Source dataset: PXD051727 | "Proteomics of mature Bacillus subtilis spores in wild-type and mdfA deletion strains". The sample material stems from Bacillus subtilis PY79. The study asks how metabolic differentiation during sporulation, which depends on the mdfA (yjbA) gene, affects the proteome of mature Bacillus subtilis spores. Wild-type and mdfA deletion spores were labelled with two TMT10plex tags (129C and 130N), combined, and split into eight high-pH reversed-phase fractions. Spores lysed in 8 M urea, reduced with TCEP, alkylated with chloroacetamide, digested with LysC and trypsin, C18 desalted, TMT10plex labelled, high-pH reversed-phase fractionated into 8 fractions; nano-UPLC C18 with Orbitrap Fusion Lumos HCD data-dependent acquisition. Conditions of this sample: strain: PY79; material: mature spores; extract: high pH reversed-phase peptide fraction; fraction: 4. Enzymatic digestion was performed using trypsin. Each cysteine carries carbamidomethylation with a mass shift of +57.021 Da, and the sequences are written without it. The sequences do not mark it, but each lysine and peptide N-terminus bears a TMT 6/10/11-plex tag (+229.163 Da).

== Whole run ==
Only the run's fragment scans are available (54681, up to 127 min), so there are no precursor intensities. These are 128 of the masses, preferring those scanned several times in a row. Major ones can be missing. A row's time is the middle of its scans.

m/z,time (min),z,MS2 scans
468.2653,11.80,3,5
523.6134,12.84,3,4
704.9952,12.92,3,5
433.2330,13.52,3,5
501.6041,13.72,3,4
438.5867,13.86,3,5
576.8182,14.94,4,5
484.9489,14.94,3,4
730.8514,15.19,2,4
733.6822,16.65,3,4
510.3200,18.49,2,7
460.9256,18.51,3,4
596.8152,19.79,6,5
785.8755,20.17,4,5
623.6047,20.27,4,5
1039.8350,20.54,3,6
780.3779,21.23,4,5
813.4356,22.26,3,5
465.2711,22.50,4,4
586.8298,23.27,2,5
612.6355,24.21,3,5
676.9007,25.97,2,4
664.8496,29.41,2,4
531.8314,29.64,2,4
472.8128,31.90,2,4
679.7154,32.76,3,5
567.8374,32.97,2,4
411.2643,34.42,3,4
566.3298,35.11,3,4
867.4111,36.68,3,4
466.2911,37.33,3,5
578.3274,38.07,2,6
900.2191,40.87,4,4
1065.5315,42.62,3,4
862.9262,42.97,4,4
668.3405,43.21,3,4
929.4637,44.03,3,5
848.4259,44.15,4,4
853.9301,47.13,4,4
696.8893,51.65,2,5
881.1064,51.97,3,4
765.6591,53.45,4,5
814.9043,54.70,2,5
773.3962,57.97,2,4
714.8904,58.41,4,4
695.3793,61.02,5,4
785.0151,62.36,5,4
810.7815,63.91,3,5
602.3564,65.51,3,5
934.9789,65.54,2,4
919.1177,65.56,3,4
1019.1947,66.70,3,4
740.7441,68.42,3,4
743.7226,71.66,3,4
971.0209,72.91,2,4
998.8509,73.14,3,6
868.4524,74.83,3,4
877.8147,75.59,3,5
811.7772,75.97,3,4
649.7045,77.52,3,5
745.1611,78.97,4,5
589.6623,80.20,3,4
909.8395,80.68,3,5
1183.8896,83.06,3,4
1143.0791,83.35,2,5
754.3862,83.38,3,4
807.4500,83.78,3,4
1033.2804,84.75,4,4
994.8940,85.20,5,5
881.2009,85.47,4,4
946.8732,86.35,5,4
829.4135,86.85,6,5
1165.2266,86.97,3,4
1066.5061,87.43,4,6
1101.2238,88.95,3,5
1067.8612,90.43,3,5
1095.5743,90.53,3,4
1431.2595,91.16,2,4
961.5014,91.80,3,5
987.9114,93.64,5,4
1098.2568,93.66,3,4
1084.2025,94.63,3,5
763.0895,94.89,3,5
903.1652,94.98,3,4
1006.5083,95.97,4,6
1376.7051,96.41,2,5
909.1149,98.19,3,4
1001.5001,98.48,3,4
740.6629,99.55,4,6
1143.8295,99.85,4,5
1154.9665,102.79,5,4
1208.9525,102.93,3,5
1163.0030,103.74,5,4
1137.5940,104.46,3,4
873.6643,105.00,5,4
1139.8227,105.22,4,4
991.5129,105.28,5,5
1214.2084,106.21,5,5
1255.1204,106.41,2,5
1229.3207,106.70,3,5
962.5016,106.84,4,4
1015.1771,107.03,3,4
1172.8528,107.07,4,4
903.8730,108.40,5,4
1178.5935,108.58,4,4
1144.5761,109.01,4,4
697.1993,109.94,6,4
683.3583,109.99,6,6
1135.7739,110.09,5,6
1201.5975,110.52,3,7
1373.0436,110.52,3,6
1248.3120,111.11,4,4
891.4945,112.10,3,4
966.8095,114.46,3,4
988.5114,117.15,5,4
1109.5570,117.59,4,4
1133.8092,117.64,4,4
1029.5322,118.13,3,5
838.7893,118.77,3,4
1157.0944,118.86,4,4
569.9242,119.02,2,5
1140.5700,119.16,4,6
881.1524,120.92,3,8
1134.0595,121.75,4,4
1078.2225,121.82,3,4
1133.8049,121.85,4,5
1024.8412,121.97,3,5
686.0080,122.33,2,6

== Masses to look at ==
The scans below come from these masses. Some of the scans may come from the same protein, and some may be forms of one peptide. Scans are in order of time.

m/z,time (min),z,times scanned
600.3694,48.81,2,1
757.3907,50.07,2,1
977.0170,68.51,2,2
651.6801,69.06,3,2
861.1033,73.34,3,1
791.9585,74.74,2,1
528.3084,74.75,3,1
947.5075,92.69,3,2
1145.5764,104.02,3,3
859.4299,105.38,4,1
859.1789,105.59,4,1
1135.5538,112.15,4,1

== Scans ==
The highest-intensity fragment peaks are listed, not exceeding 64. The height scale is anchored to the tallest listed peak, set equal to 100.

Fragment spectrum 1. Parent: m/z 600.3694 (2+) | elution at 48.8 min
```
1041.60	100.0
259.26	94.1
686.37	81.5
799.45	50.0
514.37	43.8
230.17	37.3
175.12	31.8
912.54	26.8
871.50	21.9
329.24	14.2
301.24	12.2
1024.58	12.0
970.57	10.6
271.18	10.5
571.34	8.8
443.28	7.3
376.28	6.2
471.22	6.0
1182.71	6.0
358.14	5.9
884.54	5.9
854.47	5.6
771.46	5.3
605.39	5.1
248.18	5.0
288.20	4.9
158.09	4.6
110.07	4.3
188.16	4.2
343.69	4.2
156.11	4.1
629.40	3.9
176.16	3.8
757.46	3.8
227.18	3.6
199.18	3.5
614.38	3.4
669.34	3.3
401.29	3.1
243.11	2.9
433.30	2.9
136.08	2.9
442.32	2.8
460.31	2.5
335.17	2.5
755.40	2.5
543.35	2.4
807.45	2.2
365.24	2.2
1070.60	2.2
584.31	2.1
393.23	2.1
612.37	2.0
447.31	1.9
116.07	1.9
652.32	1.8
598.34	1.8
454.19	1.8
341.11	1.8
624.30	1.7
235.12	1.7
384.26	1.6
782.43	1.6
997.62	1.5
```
Sequences that fit:
1. VNQDLIIR, firm, 99%
Explained peaks:
y(1): 175.12
y(2): 288.20
y(3): 401.29
y(4): 514.37
y(5): 629.40
y(6): 757.46
y(7): 871.50
b(1): 329.24
b(2): 443.28
b(3): 571.34
b(4): 686.37
b(5): 799.45
b(6): 912.54
y(1)-NH3: 158.09
y(2)-NH3: 271.18
y(3)-NH3: 384.26
y(5)-NH3: 612.37
y(7)-NH3: 854.47
b(4)-NH3: 669.34
b(5)-NH3: 782.43
a(1): 301.24
a(3): 543.35
a(5): 771.46
a(6): 884.54
int LI-CO: 199.18
int LI: 227.18
int NQ: 243.11
int NQD: 358.14
int NQDL: 471.22
whole tag: 230.17

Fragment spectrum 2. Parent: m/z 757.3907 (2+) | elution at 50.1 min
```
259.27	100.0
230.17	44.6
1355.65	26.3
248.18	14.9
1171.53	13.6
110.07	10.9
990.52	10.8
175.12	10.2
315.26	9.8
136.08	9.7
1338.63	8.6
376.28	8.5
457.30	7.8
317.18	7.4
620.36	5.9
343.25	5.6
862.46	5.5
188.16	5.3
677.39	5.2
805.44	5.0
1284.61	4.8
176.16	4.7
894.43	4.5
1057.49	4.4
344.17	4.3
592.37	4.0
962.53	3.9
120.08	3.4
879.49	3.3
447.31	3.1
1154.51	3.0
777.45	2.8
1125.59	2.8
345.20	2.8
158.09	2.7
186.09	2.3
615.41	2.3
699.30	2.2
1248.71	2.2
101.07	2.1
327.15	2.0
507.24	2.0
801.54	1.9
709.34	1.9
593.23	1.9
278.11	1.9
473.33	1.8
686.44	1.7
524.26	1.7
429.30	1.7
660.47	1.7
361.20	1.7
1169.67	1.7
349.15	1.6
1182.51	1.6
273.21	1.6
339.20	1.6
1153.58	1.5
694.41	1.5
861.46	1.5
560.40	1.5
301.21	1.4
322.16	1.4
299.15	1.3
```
Sequences that fit:
1. INYGQGQYWR, firm, 99%
Explained peaks:
y(1): 175.12
y(2): 361.20
y(3): 524.26
y(5): 709.34
y(7): 894.43
y(8): 1057.49
y(9): 1171.53
b(1): 343.25
b(2): 457.30
b(3): 620.36
b(4): 677.39
b(5): 805.44
b(6): 862.46
b(7): 990.52
b(8): 1153.58
y(1)-NH3: 158.09
y(2)-NH3: 344.17
y(3)-NH3: 507.24
y(9)-NH3: 1154.51
a(1): 315.26
a(2): 429.30
a(3): 592.37
a(5): 777.45
a(7): 962.53
a(8): 1125.59
int YGQ: 349.15
imm. Q: 101.07
imm. Y: 136.08
whole tag: 230.17

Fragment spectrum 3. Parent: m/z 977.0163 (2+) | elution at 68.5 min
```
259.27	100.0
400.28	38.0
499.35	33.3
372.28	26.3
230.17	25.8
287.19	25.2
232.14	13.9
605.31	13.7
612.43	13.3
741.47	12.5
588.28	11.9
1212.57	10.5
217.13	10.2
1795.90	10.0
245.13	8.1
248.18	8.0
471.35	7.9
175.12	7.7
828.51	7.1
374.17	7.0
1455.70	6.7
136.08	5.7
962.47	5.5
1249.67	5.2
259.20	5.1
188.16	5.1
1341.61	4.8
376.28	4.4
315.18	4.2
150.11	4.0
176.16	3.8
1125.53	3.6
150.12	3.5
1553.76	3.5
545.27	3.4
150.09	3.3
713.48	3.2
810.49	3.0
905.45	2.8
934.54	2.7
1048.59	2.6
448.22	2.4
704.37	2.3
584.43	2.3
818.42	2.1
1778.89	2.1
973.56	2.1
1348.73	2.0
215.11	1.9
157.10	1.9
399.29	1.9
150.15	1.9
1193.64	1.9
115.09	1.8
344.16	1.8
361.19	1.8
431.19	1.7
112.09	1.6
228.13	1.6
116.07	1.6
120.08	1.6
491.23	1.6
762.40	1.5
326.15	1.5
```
Sequences that fit:
1. GIVIESYGSGGVPFEGR, firm, 99%
Explained peaks:
y(1): 175.12
y(2): 232.14
y(3): 361.19
y(5): 605.31
y(6): 704.37
y(8): 818.42
y(9): 905.45
y(10): 962.47
y(11): 1125.53
y(12): 1212.57
y(13): 1341.61
y(15): 1553.76
b(1): 287.19
b(2): 400.28
b(3): 499.35
b(4): 612.43
b(5): 741.47
b(6): 828.51
b(8): 1048.59
b(11): 1249.67
b(12): 1348.73
y(2)-NH3: 215.11
y(3)-NH3: 344.16
y(4)-NH3: 491.23
y(5)-NH3: 588.28
b(6)-H2O: 810.49
b(7)-H2O: 973.56
a(1): 259.20
a(2): 372.28
a(3): 471.35
a(4): 584.43
a(5): 713.48
int GV: 157.10
int PF-CO: 217.13
int PF: 245.13
int PFE: 374.17
int PFEG: 431.19
imm. R-NH3: 112.09
imm. F: 120.08
imm. Y: 136.08
whole tag: 230.17

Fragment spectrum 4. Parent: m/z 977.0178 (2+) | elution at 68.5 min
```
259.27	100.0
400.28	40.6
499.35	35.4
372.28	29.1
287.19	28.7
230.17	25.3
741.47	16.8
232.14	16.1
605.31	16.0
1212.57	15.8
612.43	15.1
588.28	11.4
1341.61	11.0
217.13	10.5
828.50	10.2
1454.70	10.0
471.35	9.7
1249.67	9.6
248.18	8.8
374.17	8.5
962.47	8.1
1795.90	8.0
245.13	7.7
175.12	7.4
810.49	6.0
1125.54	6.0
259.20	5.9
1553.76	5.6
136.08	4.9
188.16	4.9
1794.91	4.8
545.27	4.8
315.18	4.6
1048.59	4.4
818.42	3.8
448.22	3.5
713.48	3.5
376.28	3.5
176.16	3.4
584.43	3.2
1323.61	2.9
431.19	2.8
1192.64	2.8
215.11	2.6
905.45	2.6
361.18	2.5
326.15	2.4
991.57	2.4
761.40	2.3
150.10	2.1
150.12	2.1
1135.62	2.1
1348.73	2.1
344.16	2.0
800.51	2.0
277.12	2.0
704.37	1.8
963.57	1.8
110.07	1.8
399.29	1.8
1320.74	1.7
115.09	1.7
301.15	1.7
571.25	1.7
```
The same precursor as scan 3 and at about the same time. Shared peaks include that scan's y(6), y(8), y(9), y(10), y(11), y(12), y(13) and y(15).
Sequences that fit:
1. GIVIESYGSGGVPFEGR, firm, 99%
Explained peaks:
y(1): 175.12
y(2): 232.14
y(3): 361.18
y(5): 605.31
y(6): 704.37
y(7): 761.40
y(8): 818.42
y(9): 905.45
y(10): 962.47
y(11): 1125.54
y(12): 1212.57
y(13): 1341.61
y(14): 1454.70
y(15): 1553.76
b(1): 287.19
b(2): 400.28
b(3): 499.35
b(4): 612.43
b(5): 741.47
b(6): 828.50
b(7): 991.57
b(8): 1048.59
b(9): 1135.62
b(10): 1192.64
b(11): 1249.67
b(12): 1348.73
y(2)-NH3: 215.11
y(3)-NH3: 344.16
y(5)-NH3: 588.28
y(13)-H2O: 1323.61
b(6)-H2O: 810.49
a(1): 259.20
a(2): 372.28
a(3): 471.35
a(4): 584.43
a(5): 713.48
a(6): 800.51
a(7): 963.57
a(12): 1320.74
int PF-CO: 217.13
int PF: 245.13
int FE: 277.12
int SGGV: 301.15
int PFE: 374.17
int PFEG: 431.19
imm. Y: 136.08
whole tag: 230.17

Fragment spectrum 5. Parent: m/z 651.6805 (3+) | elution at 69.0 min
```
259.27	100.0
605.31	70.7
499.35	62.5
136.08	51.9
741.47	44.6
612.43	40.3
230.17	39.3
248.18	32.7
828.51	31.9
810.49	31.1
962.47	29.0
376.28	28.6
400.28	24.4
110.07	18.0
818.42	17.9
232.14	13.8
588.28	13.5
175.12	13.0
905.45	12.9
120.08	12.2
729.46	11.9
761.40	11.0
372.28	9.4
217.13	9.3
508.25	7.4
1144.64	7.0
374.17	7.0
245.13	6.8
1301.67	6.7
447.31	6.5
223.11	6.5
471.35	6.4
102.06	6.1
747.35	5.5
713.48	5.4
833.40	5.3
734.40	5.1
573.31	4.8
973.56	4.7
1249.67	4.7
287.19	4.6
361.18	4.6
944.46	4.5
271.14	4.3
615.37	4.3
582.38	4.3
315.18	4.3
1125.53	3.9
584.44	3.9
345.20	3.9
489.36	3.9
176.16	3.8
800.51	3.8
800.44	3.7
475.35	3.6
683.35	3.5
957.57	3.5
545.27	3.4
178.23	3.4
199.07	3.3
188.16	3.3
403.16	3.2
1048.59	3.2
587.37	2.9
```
Same neutral mass as scan 4, in a different charge state and at about the same time. Recurring here: that scan's y(2), y(3), y(5), y(7), y(8), y(9), y(10) and y(11).
Sequences that fit:
1. GIVIESYGSGGVPFEGR, firm, 99%
Explained peaks:
y(1): 175.12
y(2): 232.14
y(3): 361.18
y(4): 508.25
y(5): 605.31
y(7): 761.40
y(8): 818.42
y(9): 905.45
y(10): 962.47
y(11): 1125.53
b(1): 287.19
b(2): 400.28
b(3): 499.35
b(4): 612.43
b(5): 741.47
b(6): 828.51
b(8): 1048.59
b(11): 1249.67
y(5)-NH3: 588.28
y(10)-H2O: 944.46
b(6)-H2O: 810.49
b(7)-H2O: 973.56
a(2): 372.28
a(3): 471.35
a(4): 584.44
a(5): 713.48
a(6): 800.51
int PF-CO: 217.13
int PF: 245.13
int PFE: 374.17
imm. E: 102.06
imm. F: 120.08
imm. Y: 136.08
whole tag: 230.17

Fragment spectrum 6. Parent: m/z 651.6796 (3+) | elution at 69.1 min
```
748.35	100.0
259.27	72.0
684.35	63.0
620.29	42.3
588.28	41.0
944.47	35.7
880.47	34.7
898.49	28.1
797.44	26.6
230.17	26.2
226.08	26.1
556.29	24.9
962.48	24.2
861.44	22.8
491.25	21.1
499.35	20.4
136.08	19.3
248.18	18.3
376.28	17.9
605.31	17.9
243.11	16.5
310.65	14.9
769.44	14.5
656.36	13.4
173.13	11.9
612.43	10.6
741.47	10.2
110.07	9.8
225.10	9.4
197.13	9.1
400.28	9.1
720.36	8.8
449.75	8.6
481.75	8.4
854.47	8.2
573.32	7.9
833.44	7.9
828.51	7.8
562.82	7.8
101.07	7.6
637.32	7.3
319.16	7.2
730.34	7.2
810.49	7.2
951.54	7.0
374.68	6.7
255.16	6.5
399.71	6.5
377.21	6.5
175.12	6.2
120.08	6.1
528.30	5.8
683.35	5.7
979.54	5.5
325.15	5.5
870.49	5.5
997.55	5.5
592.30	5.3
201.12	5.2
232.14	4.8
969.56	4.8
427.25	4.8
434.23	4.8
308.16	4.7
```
The same neutral mass as scan 3, in a different charge state. Shared peaks include that scan's b(3), b(4), b(5), b(6), y(1), y(2), y(5) and y(10).
Sequences that fit:
1. GIVIESYGSGGVPFEGR, firm, 99%
Explained peaks:
y(1): 175.12
y(2): 232.14
y(5): 605.31
y(10): 962.48
b(2): 400.28
b(3): 499.35
b(4): 612.43
b(5): 741.47
b(6): 828.51
y(5)-NH3: 588.28
b(6)-H2O: 810.49
imm. F: 120.08
imm. Y: 136.08
whole tag: 230.17

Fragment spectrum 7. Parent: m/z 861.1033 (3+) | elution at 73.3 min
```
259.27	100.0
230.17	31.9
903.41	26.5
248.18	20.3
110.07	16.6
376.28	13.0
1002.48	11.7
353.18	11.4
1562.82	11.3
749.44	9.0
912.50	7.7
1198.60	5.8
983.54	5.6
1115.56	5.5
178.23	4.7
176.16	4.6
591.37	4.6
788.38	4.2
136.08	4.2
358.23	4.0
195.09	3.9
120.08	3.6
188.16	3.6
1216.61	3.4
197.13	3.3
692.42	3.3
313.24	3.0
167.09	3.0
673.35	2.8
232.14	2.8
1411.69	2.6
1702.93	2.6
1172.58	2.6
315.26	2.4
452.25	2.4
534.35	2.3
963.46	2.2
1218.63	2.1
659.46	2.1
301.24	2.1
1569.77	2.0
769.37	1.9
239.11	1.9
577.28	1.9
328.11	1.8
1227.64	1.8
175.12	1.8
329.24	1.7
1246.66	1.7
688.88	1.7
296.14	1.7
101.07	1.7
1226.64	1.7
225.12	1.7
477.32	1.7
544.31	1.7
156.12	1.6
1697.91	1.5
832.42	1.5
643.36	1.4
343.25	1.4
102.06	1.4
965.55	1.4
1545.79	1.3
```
Sequences that fit:
1. QWEDDVLTHGWAYGTGGTK with an M+2 precursor, firm, 99%
Explained peaks:
y(1): 376.28
y(2): 477.32
y(3): 534.35
y(4): 591.37
y(5): 692.42
y(6): 749.44
y(7): 912.50
y(8): 983.54
y(10): 1226.64
b(1): 358.23
b(2): 544.31
b(3): 673.35
b(4): 788.38
b(5): 903.41
b(6): 1002.48
b(7): 1115.56
b(8): 1216.61
b(8)-H2O: 1198.60
int THG: 296.14
imm. Q: 101.07
imm. E: 102.06
imm. H: 110.07
imm. Y: 136.08
whole tag: 230.17
y(10) isotope: 1227.64

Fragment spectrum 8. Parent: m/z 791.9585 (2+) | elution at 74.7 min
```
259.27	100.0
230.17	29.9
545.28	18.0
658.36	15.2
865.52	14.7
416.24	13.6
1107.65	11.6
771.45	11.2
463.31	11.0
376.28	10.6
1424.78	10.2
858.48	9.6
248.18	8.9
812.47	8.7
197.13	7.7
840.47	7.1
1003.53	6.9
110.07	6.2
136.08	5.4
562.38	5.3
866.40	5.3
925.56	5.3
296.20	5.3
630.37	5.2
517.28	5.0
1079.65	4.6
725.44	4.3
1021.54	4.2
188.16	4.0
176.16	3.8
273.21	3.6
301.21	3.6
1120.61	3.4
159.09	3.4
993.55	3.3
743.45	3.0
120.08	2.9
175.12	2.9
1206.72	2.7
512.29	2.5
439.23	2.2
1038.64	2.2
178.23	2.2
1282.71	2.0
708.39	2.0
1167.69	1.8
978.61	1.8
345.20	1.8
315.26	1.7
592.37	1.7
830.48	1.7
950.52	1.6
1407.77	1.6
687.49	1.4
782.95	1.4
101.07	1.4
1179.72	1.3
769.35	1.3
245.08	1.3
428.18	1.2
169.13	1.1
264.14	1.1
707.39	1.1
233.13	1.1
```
Sequences that fit:
1. ADELLSYVSK, firm, 99%
Explained peaks:
y(1): 376.28
y(2): 463.31
y(3): 562.38
y(4): 725.44
y(5): 812.47
y(6): 925.56
y(7): 1038.64
y(8): 1167.69
y(9): 1282.71
b(1): 301.21
b(2): 416.24
b(3): 545.28
b(4): 658.36
b(5): 771.45
b(6): 858.48
b(7): 1021.54
b(8): 1120.61
b(6)-H2O: 840.47
b(7)-H2O: 1003.53
a(1): 273.21
a(3): 517.28
a(4): 630.37
a(5): 743.45
a(6): 830.48
a(7): 993.55
prec-H2O++: 782.95
imm. Y: 136.08
whole tag: 230.17

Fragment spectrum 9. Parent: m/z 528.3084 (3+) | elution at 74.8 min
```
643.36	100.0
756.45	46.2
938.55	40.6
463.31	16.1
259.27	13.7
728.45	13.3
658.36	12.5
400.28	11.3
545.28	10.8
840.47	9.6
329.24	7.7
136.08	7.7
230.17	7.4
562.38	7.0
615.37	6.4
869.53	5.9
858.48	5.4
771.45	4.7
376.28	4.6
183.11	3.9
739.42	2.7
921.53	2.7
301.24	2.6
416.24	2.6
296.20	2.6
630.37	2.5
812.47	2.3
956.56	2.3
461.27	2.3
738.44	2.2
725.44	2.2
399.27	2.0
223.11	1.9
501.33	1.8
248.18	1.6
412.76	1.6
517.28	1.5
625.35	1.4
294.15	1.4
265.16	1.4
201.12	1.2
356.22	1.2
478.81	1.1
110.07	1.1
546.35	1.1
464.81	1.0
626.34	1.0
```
Same neutral mass as scan 8, at another charge and at about the same time. Recurring here: scan 8's b(4), b(5), b(6), y(1), y(2), y(3), y(4) and y(5).
Sequences that fit:
1. ADELLSYVSK, firm, 99%
Explained peaks:
y(1): 376.28
y(2): 463.31
y(3): 562.38
y(4): 725.44
y(5): 812.47
b(2): 416.24
b(3): 545.28
b(4): 658.36
b(5): 771.45
b(6): 858.48
b(6)-H2O: 840.47
a(3): 517.28
a(4): 630.37
int ELL: 356.22
imm. Y: 136.08
whole tag: 230.17

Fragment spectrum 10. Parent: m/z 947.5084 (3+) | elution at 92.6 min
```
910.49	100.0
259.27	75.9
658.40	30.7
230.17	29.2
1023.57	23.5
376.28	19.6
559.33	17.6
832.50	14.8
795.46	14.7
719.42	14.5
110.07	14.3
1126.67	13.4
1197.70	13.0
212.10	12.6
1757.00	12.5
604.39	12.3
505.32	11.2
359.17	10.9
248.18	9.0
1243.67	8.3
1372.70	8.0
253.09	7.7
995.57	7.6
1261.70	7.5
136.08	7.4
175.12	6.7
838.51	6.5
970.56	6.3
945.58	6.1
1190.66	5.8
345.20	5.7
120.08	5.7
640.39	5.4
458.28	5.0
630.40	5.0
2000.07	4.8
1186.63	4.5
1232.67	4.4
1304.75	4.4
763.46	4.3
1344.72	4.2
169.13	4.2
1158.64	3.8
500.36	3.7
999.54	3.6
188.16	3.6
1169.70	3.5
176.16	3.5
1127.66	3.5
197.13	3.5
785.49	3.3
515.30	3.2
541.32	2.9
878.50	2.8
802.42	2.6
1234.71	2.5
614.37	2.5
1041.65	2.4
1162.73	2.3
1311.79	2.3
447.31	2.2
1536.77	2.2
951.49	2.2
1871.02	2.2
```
Sequences that fit:
1. DITVHDLYGEYPNFIIDVEK with an M+2 precursor, good, 85%
2. DITVHDLYGEYPN[Deamidated]FIIDVEK with an M+1 precursor, speculative, 10%
Explained peaks, taking the likeliest candidate:
y(1): 376.28
y(2): 505.32
y(3): 604.39
y(4): 719.42
y(5): 832.50
y(6): 945.58
b(1): 345.20
b(2): 458.28
b(3): 559.33
b(4): 658.40
b(5): 795.46
b(6): 910.49
b(7): 1023.57
b(8): 1186.63
b(10): 1372.70
b(3)-H2O: 541.32
b(4)-H2O: 640.39
a(4): 630.40
a(7): 995.57
a(8): 1158.64
int PN: 212.10
int HD: 253.09
int PNF: 359.17
imm. H: 110.07
imm. F: 120.08
imm. Y: 136.08
whole tag: 230.17

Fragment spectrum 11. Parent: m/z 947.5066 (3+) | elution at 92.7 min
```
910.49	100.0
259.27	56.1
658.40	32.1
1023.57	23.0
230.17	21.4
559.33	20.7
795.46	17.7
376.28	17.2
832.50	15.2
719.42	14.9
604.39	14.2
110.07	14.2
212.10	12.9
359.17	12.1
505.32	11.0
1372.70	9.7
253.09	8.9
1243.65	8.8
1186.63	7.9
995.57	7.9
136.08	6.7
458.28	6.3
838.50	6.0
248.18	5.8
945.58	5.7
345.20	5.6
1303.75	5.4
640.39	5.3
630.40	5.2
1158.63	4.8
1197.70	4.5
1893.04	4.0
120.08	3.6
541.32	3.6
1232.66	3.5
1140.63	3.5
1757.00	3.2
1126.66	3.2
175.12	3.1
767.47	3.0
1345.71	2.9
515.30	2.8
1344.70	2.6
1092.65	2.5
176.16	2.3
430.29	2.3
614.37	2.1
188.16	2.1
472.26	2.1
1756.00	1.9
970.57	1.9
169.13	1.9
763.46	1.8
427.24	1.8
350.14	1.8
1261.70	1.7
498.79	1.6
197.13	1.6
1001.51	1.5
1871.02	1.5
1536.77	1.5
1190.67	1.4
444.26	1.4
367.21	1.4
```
Sequences that fit:
1. DITVHDLYGEYPNFIIDVEK with an M+2 precursor, firm, 99%
Explained peaks:
y(1): 376.28
y(2): 505.32
y(3): 604.39
y(4): 719.42
y(5): 832.50
y(6): 945.58
y(7): 1092.65
y(9): 1303.75
b(1): 345.20
b(2): 458.28
b(3): 559.33
b(4): 658.40
b(5): 795.46
b(6): 910.49
b(7): 1023.57
b(8): 1186.63
b(9): 1243.65
b(10): 1372.70
b(3)-H2O: 541.32
b(4)-H2O: 640.39
a(2): 430.29
a(4): 630.40
a(5): 767.47
a(7): 995.57
a(8): 1158.63
a(10): 1344.70
int PN: 212.10
int HD: 253.09
int YGE: 350.14
int PNF: 359.17
int PNFI: 472.26
imm. H: 110.07
imm. F: 120.08
imm. Y: 136.08
whole tag: 230.17
a(10) isotope: 1345.71

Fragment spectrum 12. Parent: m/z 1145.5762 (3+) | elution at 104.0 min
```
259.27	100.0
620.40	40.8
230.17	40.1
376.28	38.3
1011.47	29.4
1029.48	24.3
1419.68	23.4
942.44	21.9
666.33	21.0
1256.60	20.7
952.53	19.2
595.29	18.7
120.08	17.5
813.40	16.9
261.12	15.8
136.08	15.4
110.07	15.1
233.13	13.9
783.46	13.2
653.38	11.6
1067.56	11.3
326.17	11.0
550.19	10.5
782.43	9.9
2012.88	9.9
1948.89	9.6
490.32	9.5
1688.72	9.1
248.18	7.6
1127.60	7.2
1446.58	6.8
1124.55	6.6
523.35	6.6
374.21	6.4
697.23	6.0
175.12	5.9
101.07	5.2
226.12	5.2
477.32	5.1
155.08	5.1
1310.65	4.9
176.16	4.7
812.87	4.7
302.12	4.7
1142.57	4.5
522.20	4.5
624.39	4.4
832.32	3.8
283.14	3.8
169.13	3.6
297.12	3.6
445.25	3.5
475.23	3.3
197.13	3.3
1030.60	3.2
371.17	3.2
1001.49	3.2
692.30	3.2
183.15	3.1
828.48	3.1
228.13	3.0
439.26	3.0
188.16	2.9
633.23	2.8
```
Sequences that fit:
1. SYDAFESINYPYIAFINEDGIEYNK with an M+1 precursor, firm, 99%
Explained peaks:
y(1): 376.28
y(2): 490.32
y(3): 653.38
y(4): 782.43
y(6): 952.53
y(7): 1067.56
y(9): 1310.65
b(3): 595.29
b(4): 666.33
b(5): 813.40
b(6): 942.44
b(7): 1029.48
b(8): 1142.57
b(9): 1256.60
b(10): 1419.68
y(5)-H2O++: 439.26
b(7)-H2O: 1011.47
b(8)-H2O: 1124.55
a(7): 1001.49
int IN: 228.13
int YP-CO: 233.13
int YP: 261.12
int PYI: 374.21
int PYIA: 445.25
imm. F: 120.08
imm. Y: 136.08
whole tag: 230.17

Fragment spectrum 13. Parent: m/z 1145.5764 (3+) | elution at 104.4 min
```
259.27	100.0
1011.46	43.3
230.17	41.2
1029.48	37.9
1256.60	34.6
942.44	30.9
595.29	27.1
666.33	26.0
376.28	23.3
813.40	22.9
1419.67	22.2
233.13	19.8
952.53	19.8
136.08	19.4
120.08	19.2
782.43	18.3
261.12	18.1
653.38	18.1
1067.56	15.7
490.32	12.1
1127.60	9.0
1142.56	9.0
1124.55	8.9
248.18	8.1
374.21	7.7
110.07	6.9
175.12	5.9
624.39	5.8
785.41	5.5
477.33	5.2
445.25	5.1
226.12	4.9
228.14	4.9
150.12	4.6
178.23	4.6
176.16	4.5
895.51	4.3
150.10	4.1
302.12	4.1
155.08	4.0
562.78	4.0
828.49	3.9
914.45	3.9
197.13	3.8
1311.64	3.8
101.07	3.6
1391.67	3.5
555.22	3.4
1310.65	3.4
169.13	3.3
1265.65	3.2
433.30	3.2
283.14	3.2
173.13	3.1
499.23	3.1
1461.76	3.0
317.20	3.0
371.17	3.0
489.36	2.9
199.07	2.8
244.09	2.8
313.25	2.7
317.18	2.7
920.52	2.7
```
Sequences that fit:
1. SYDAFESINYPYIAFINEDGIEYNK with an M+1 precursor, good, 95%
Explained peaks:
y(1): 376.28
y(2): 490.32
y(3): 653.38
y(4): 782.43
y(5): 895.51
y(6): 952.53
y(7): 1067.56
y(9): 1310.65
b(1): 317.20
b(3): 595.29
b(4): 666.33
b(5): 813.40
b(6): 942.44
b(7): 1029.48
b(8): 1142.56
b(9): 1256.60
b(10): 1419.67
b(7)-H2O: 1011.46
b(8)-H2O: 1124.55
a(5): 785.41
a(6): 914.45
a(10): 1391.67
int IN: 228.14
int YP-CO: 233.13
int NE: 244.09
int YP: 261.12
int PYI: 374.21
int PYIA: 445.25
imm. F: 120.08
imm. Y: 136.08
whole tag: 230.17
y(9) isotope: 1311.64

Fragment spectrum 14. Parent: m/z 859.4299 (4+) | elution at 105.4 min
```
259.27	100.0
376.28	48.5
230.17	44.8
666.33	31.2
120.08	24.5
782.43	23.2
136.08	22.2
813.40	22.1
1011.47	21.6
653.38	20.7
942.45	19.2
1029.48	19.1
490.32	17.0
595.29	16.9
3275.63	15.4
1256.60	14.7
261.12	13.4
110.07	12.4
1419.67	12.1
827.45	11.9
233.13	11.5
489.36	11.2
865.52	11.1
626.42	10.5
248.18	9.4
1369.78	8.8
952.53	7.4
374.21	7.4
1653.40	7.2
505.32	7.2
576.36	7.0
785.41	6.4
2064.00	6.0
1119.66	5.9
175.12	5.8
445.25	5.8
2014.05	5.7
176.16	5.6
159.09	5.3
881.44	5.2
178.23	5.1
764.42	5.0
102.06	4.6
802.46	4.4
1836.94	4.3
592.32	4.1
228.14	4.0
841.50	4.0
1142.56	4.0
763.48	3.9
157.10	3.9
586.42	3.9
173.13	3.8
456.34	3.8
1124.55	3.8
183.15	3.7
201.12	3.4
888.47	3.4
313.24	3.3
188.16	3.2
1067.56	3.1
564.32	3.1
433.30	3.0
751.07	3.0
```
Sequences that fit:
1. SYDAFESINYPYIAFINEDGIEYNK with an M+1 precursor, good, 95%
Explained peaks:
y(1): 376.28
y(2): 490.32
y(3): 653.38
y(4): 782.43
y(6): 952.53
y(7): 1067.56
b(3): 595.29
b(4): 666.33
b(5): 813.40
b(6): 942.45
b(7): 1029.48
b(8): 1142.56
b(9): 1256.60
b(10): 1419.67
y(4)-H2O: 764.42
b(7)-H2O: 1011.47
b(8)-H2O: 1124.55
a(5): 785.41
int SI-CO: 173.13
int SI: 201.12
int IN: 228.14
int YP-CO: 233.13
int YP: 261.12
int PYI: 374.21
int PYIA: 445.25
int PYIAF: 592.32
imm. E: 102.06
imm. F: 120.08
imm. Y: 136.08
whole tag: 230.17

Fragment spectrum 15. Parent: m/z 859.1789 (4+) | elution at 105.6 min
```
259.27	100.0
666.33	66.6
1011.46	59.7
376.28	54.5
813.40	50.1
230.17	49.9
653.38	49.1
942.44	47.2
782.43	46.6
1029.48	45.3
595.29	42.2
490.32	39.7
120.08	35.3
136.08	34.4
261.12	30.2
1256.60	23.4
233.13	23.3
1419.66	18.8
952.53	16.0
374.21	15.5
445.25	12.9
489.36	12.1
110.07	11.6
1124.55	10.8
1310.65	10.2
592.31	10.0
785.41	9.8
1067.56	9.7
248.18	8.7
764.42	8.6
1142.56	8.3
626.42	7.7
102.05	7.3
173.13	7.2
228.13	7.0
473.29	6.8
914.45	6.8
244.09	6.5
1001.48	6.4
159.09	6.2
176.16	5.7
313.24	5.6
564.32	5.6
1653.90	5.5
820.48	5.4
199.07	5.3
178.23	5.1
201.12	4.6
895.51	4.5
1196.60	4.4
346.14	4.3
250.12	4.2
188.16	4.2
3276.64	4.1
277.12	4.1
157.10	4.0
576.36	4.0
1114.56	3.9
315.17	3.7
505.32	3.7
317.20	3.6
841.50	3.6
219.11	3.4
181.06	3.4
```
Sequences that fit:
1. SYDAFESINYPYIAFINEDGIEYNK, firm, 99%
Explained peaks:
y(1): 376.28
y(2): 490.32
y(3): 653.38
y(4): 782.43
y(5): 895.51
y(6): 952.53
y(7): 1067.56
y(8): 1196.60
y(9): 1310.65
b(1): 317.20
b(3): 595.29
b(4): 666.33
b(5): 813.40
b(6): 942.44
b(7): 1029.48
b(8): 1142.56
b(9): 1256.60
b(10): 1419.66
y(2)-NH3: 473.29
y(4)-H2O: 764.42
b(7)-H2O: 1011.46
b(8)-H2O: 1124.55
a(5): 785.41
a(6): 914.45
a(7): 1001.48
a(8): 1114.56
int SI-CO: 173.13
int SI: 201.12
int AF: 219.11
int IN: 228.13
int YP-CO: 233.13
int NE: 244.09
int YP: 261.12
int FE: 277.12
int SIN: 315.17
int PYI: 374.21
int PYIA: 445.25
int PYIAF: 592.31
imm. E: 102.05
imm. F: 120.08
imm. Y: 136.08
whole tag: 230.17

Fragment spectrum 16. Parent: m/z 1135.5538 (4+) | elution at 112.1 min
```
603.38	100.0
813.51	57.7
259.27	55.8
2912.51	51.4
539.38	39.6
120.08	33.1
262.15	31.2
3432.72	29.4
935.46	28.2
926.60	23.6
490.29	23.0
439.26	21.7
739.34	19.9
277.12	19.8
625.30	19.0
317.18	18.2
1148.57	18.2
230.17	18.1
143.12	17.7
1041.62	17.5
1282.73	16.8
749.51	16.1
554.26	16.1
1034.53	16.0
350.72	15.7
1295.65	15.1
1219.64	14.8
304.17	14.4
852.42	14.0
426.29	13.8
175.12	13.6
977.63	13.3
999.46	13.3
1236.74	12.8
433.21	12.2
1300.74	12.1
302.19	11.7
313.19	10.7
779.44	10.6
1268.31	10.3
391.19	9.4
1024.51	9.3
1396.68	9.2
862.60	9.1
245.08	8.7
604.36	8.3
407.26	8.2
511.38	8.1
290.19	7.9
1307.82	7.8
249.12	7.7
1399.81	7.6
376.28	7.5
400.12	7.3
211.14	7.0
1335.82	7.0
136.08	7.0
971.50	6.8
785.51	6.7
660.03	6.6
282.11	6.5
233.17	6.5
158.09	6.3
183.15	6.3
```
Sequences that fit: unidentified

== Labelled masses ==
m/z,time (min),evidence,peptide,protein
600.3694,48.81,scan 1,VNQDLIIR,ansA
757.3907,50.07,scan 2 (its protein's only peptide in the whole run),INYGQGQYWR,ylqB (rests on one peptide)
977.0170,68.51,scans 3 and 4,GIVIESYGSGGVPFEGR,ansA
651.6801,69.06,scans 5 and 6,GIVIESYGSGGVPFEGR,ansA
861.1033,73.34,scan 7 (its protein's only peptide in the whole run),QWEDDVLTHGWAYGTGGTK with an M+2 precursor,yrkL (rests on one peptide)
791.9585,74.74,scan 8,ADELLSYVSK,ansA
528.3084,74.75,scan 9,ADELLSYVSK,ansA
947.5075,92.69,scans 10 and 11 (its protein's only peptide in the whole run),DITVHDLYGEYPNFIIDVEK with an M+2 precursor,yrkL (rests on one peptide)
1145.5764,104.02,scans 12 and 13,SYDAFESINYPYIAFINEDGIEYNK with an M+1 precursor,ansA
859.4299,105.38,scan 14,SYDAFESINYPYIAFINEDGIEYNK with an M+1 precursor,ansA
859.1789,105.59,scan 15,SYDAFESINYPYIAFINEDGIEYNK,ansA
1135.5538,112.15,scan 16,no label,-

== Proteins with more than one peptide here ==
- Scans 1, 3, 4, 5, 6, 8, 9, 12, 13, 14 and 15: 4 peptides of L-asparaginase 1 (ansA, P26900). These scans cover residues 28-37, 161-185, 228-244 and 282-289 of its 329 residues.
- Scans 7, 10 and 11: 2 peptides of Uncharacterized NAD(P)H oxidoreductase YrkL (yrkL, P54439). These scans cover residues 30-49 and 77-95 of its 174 residues.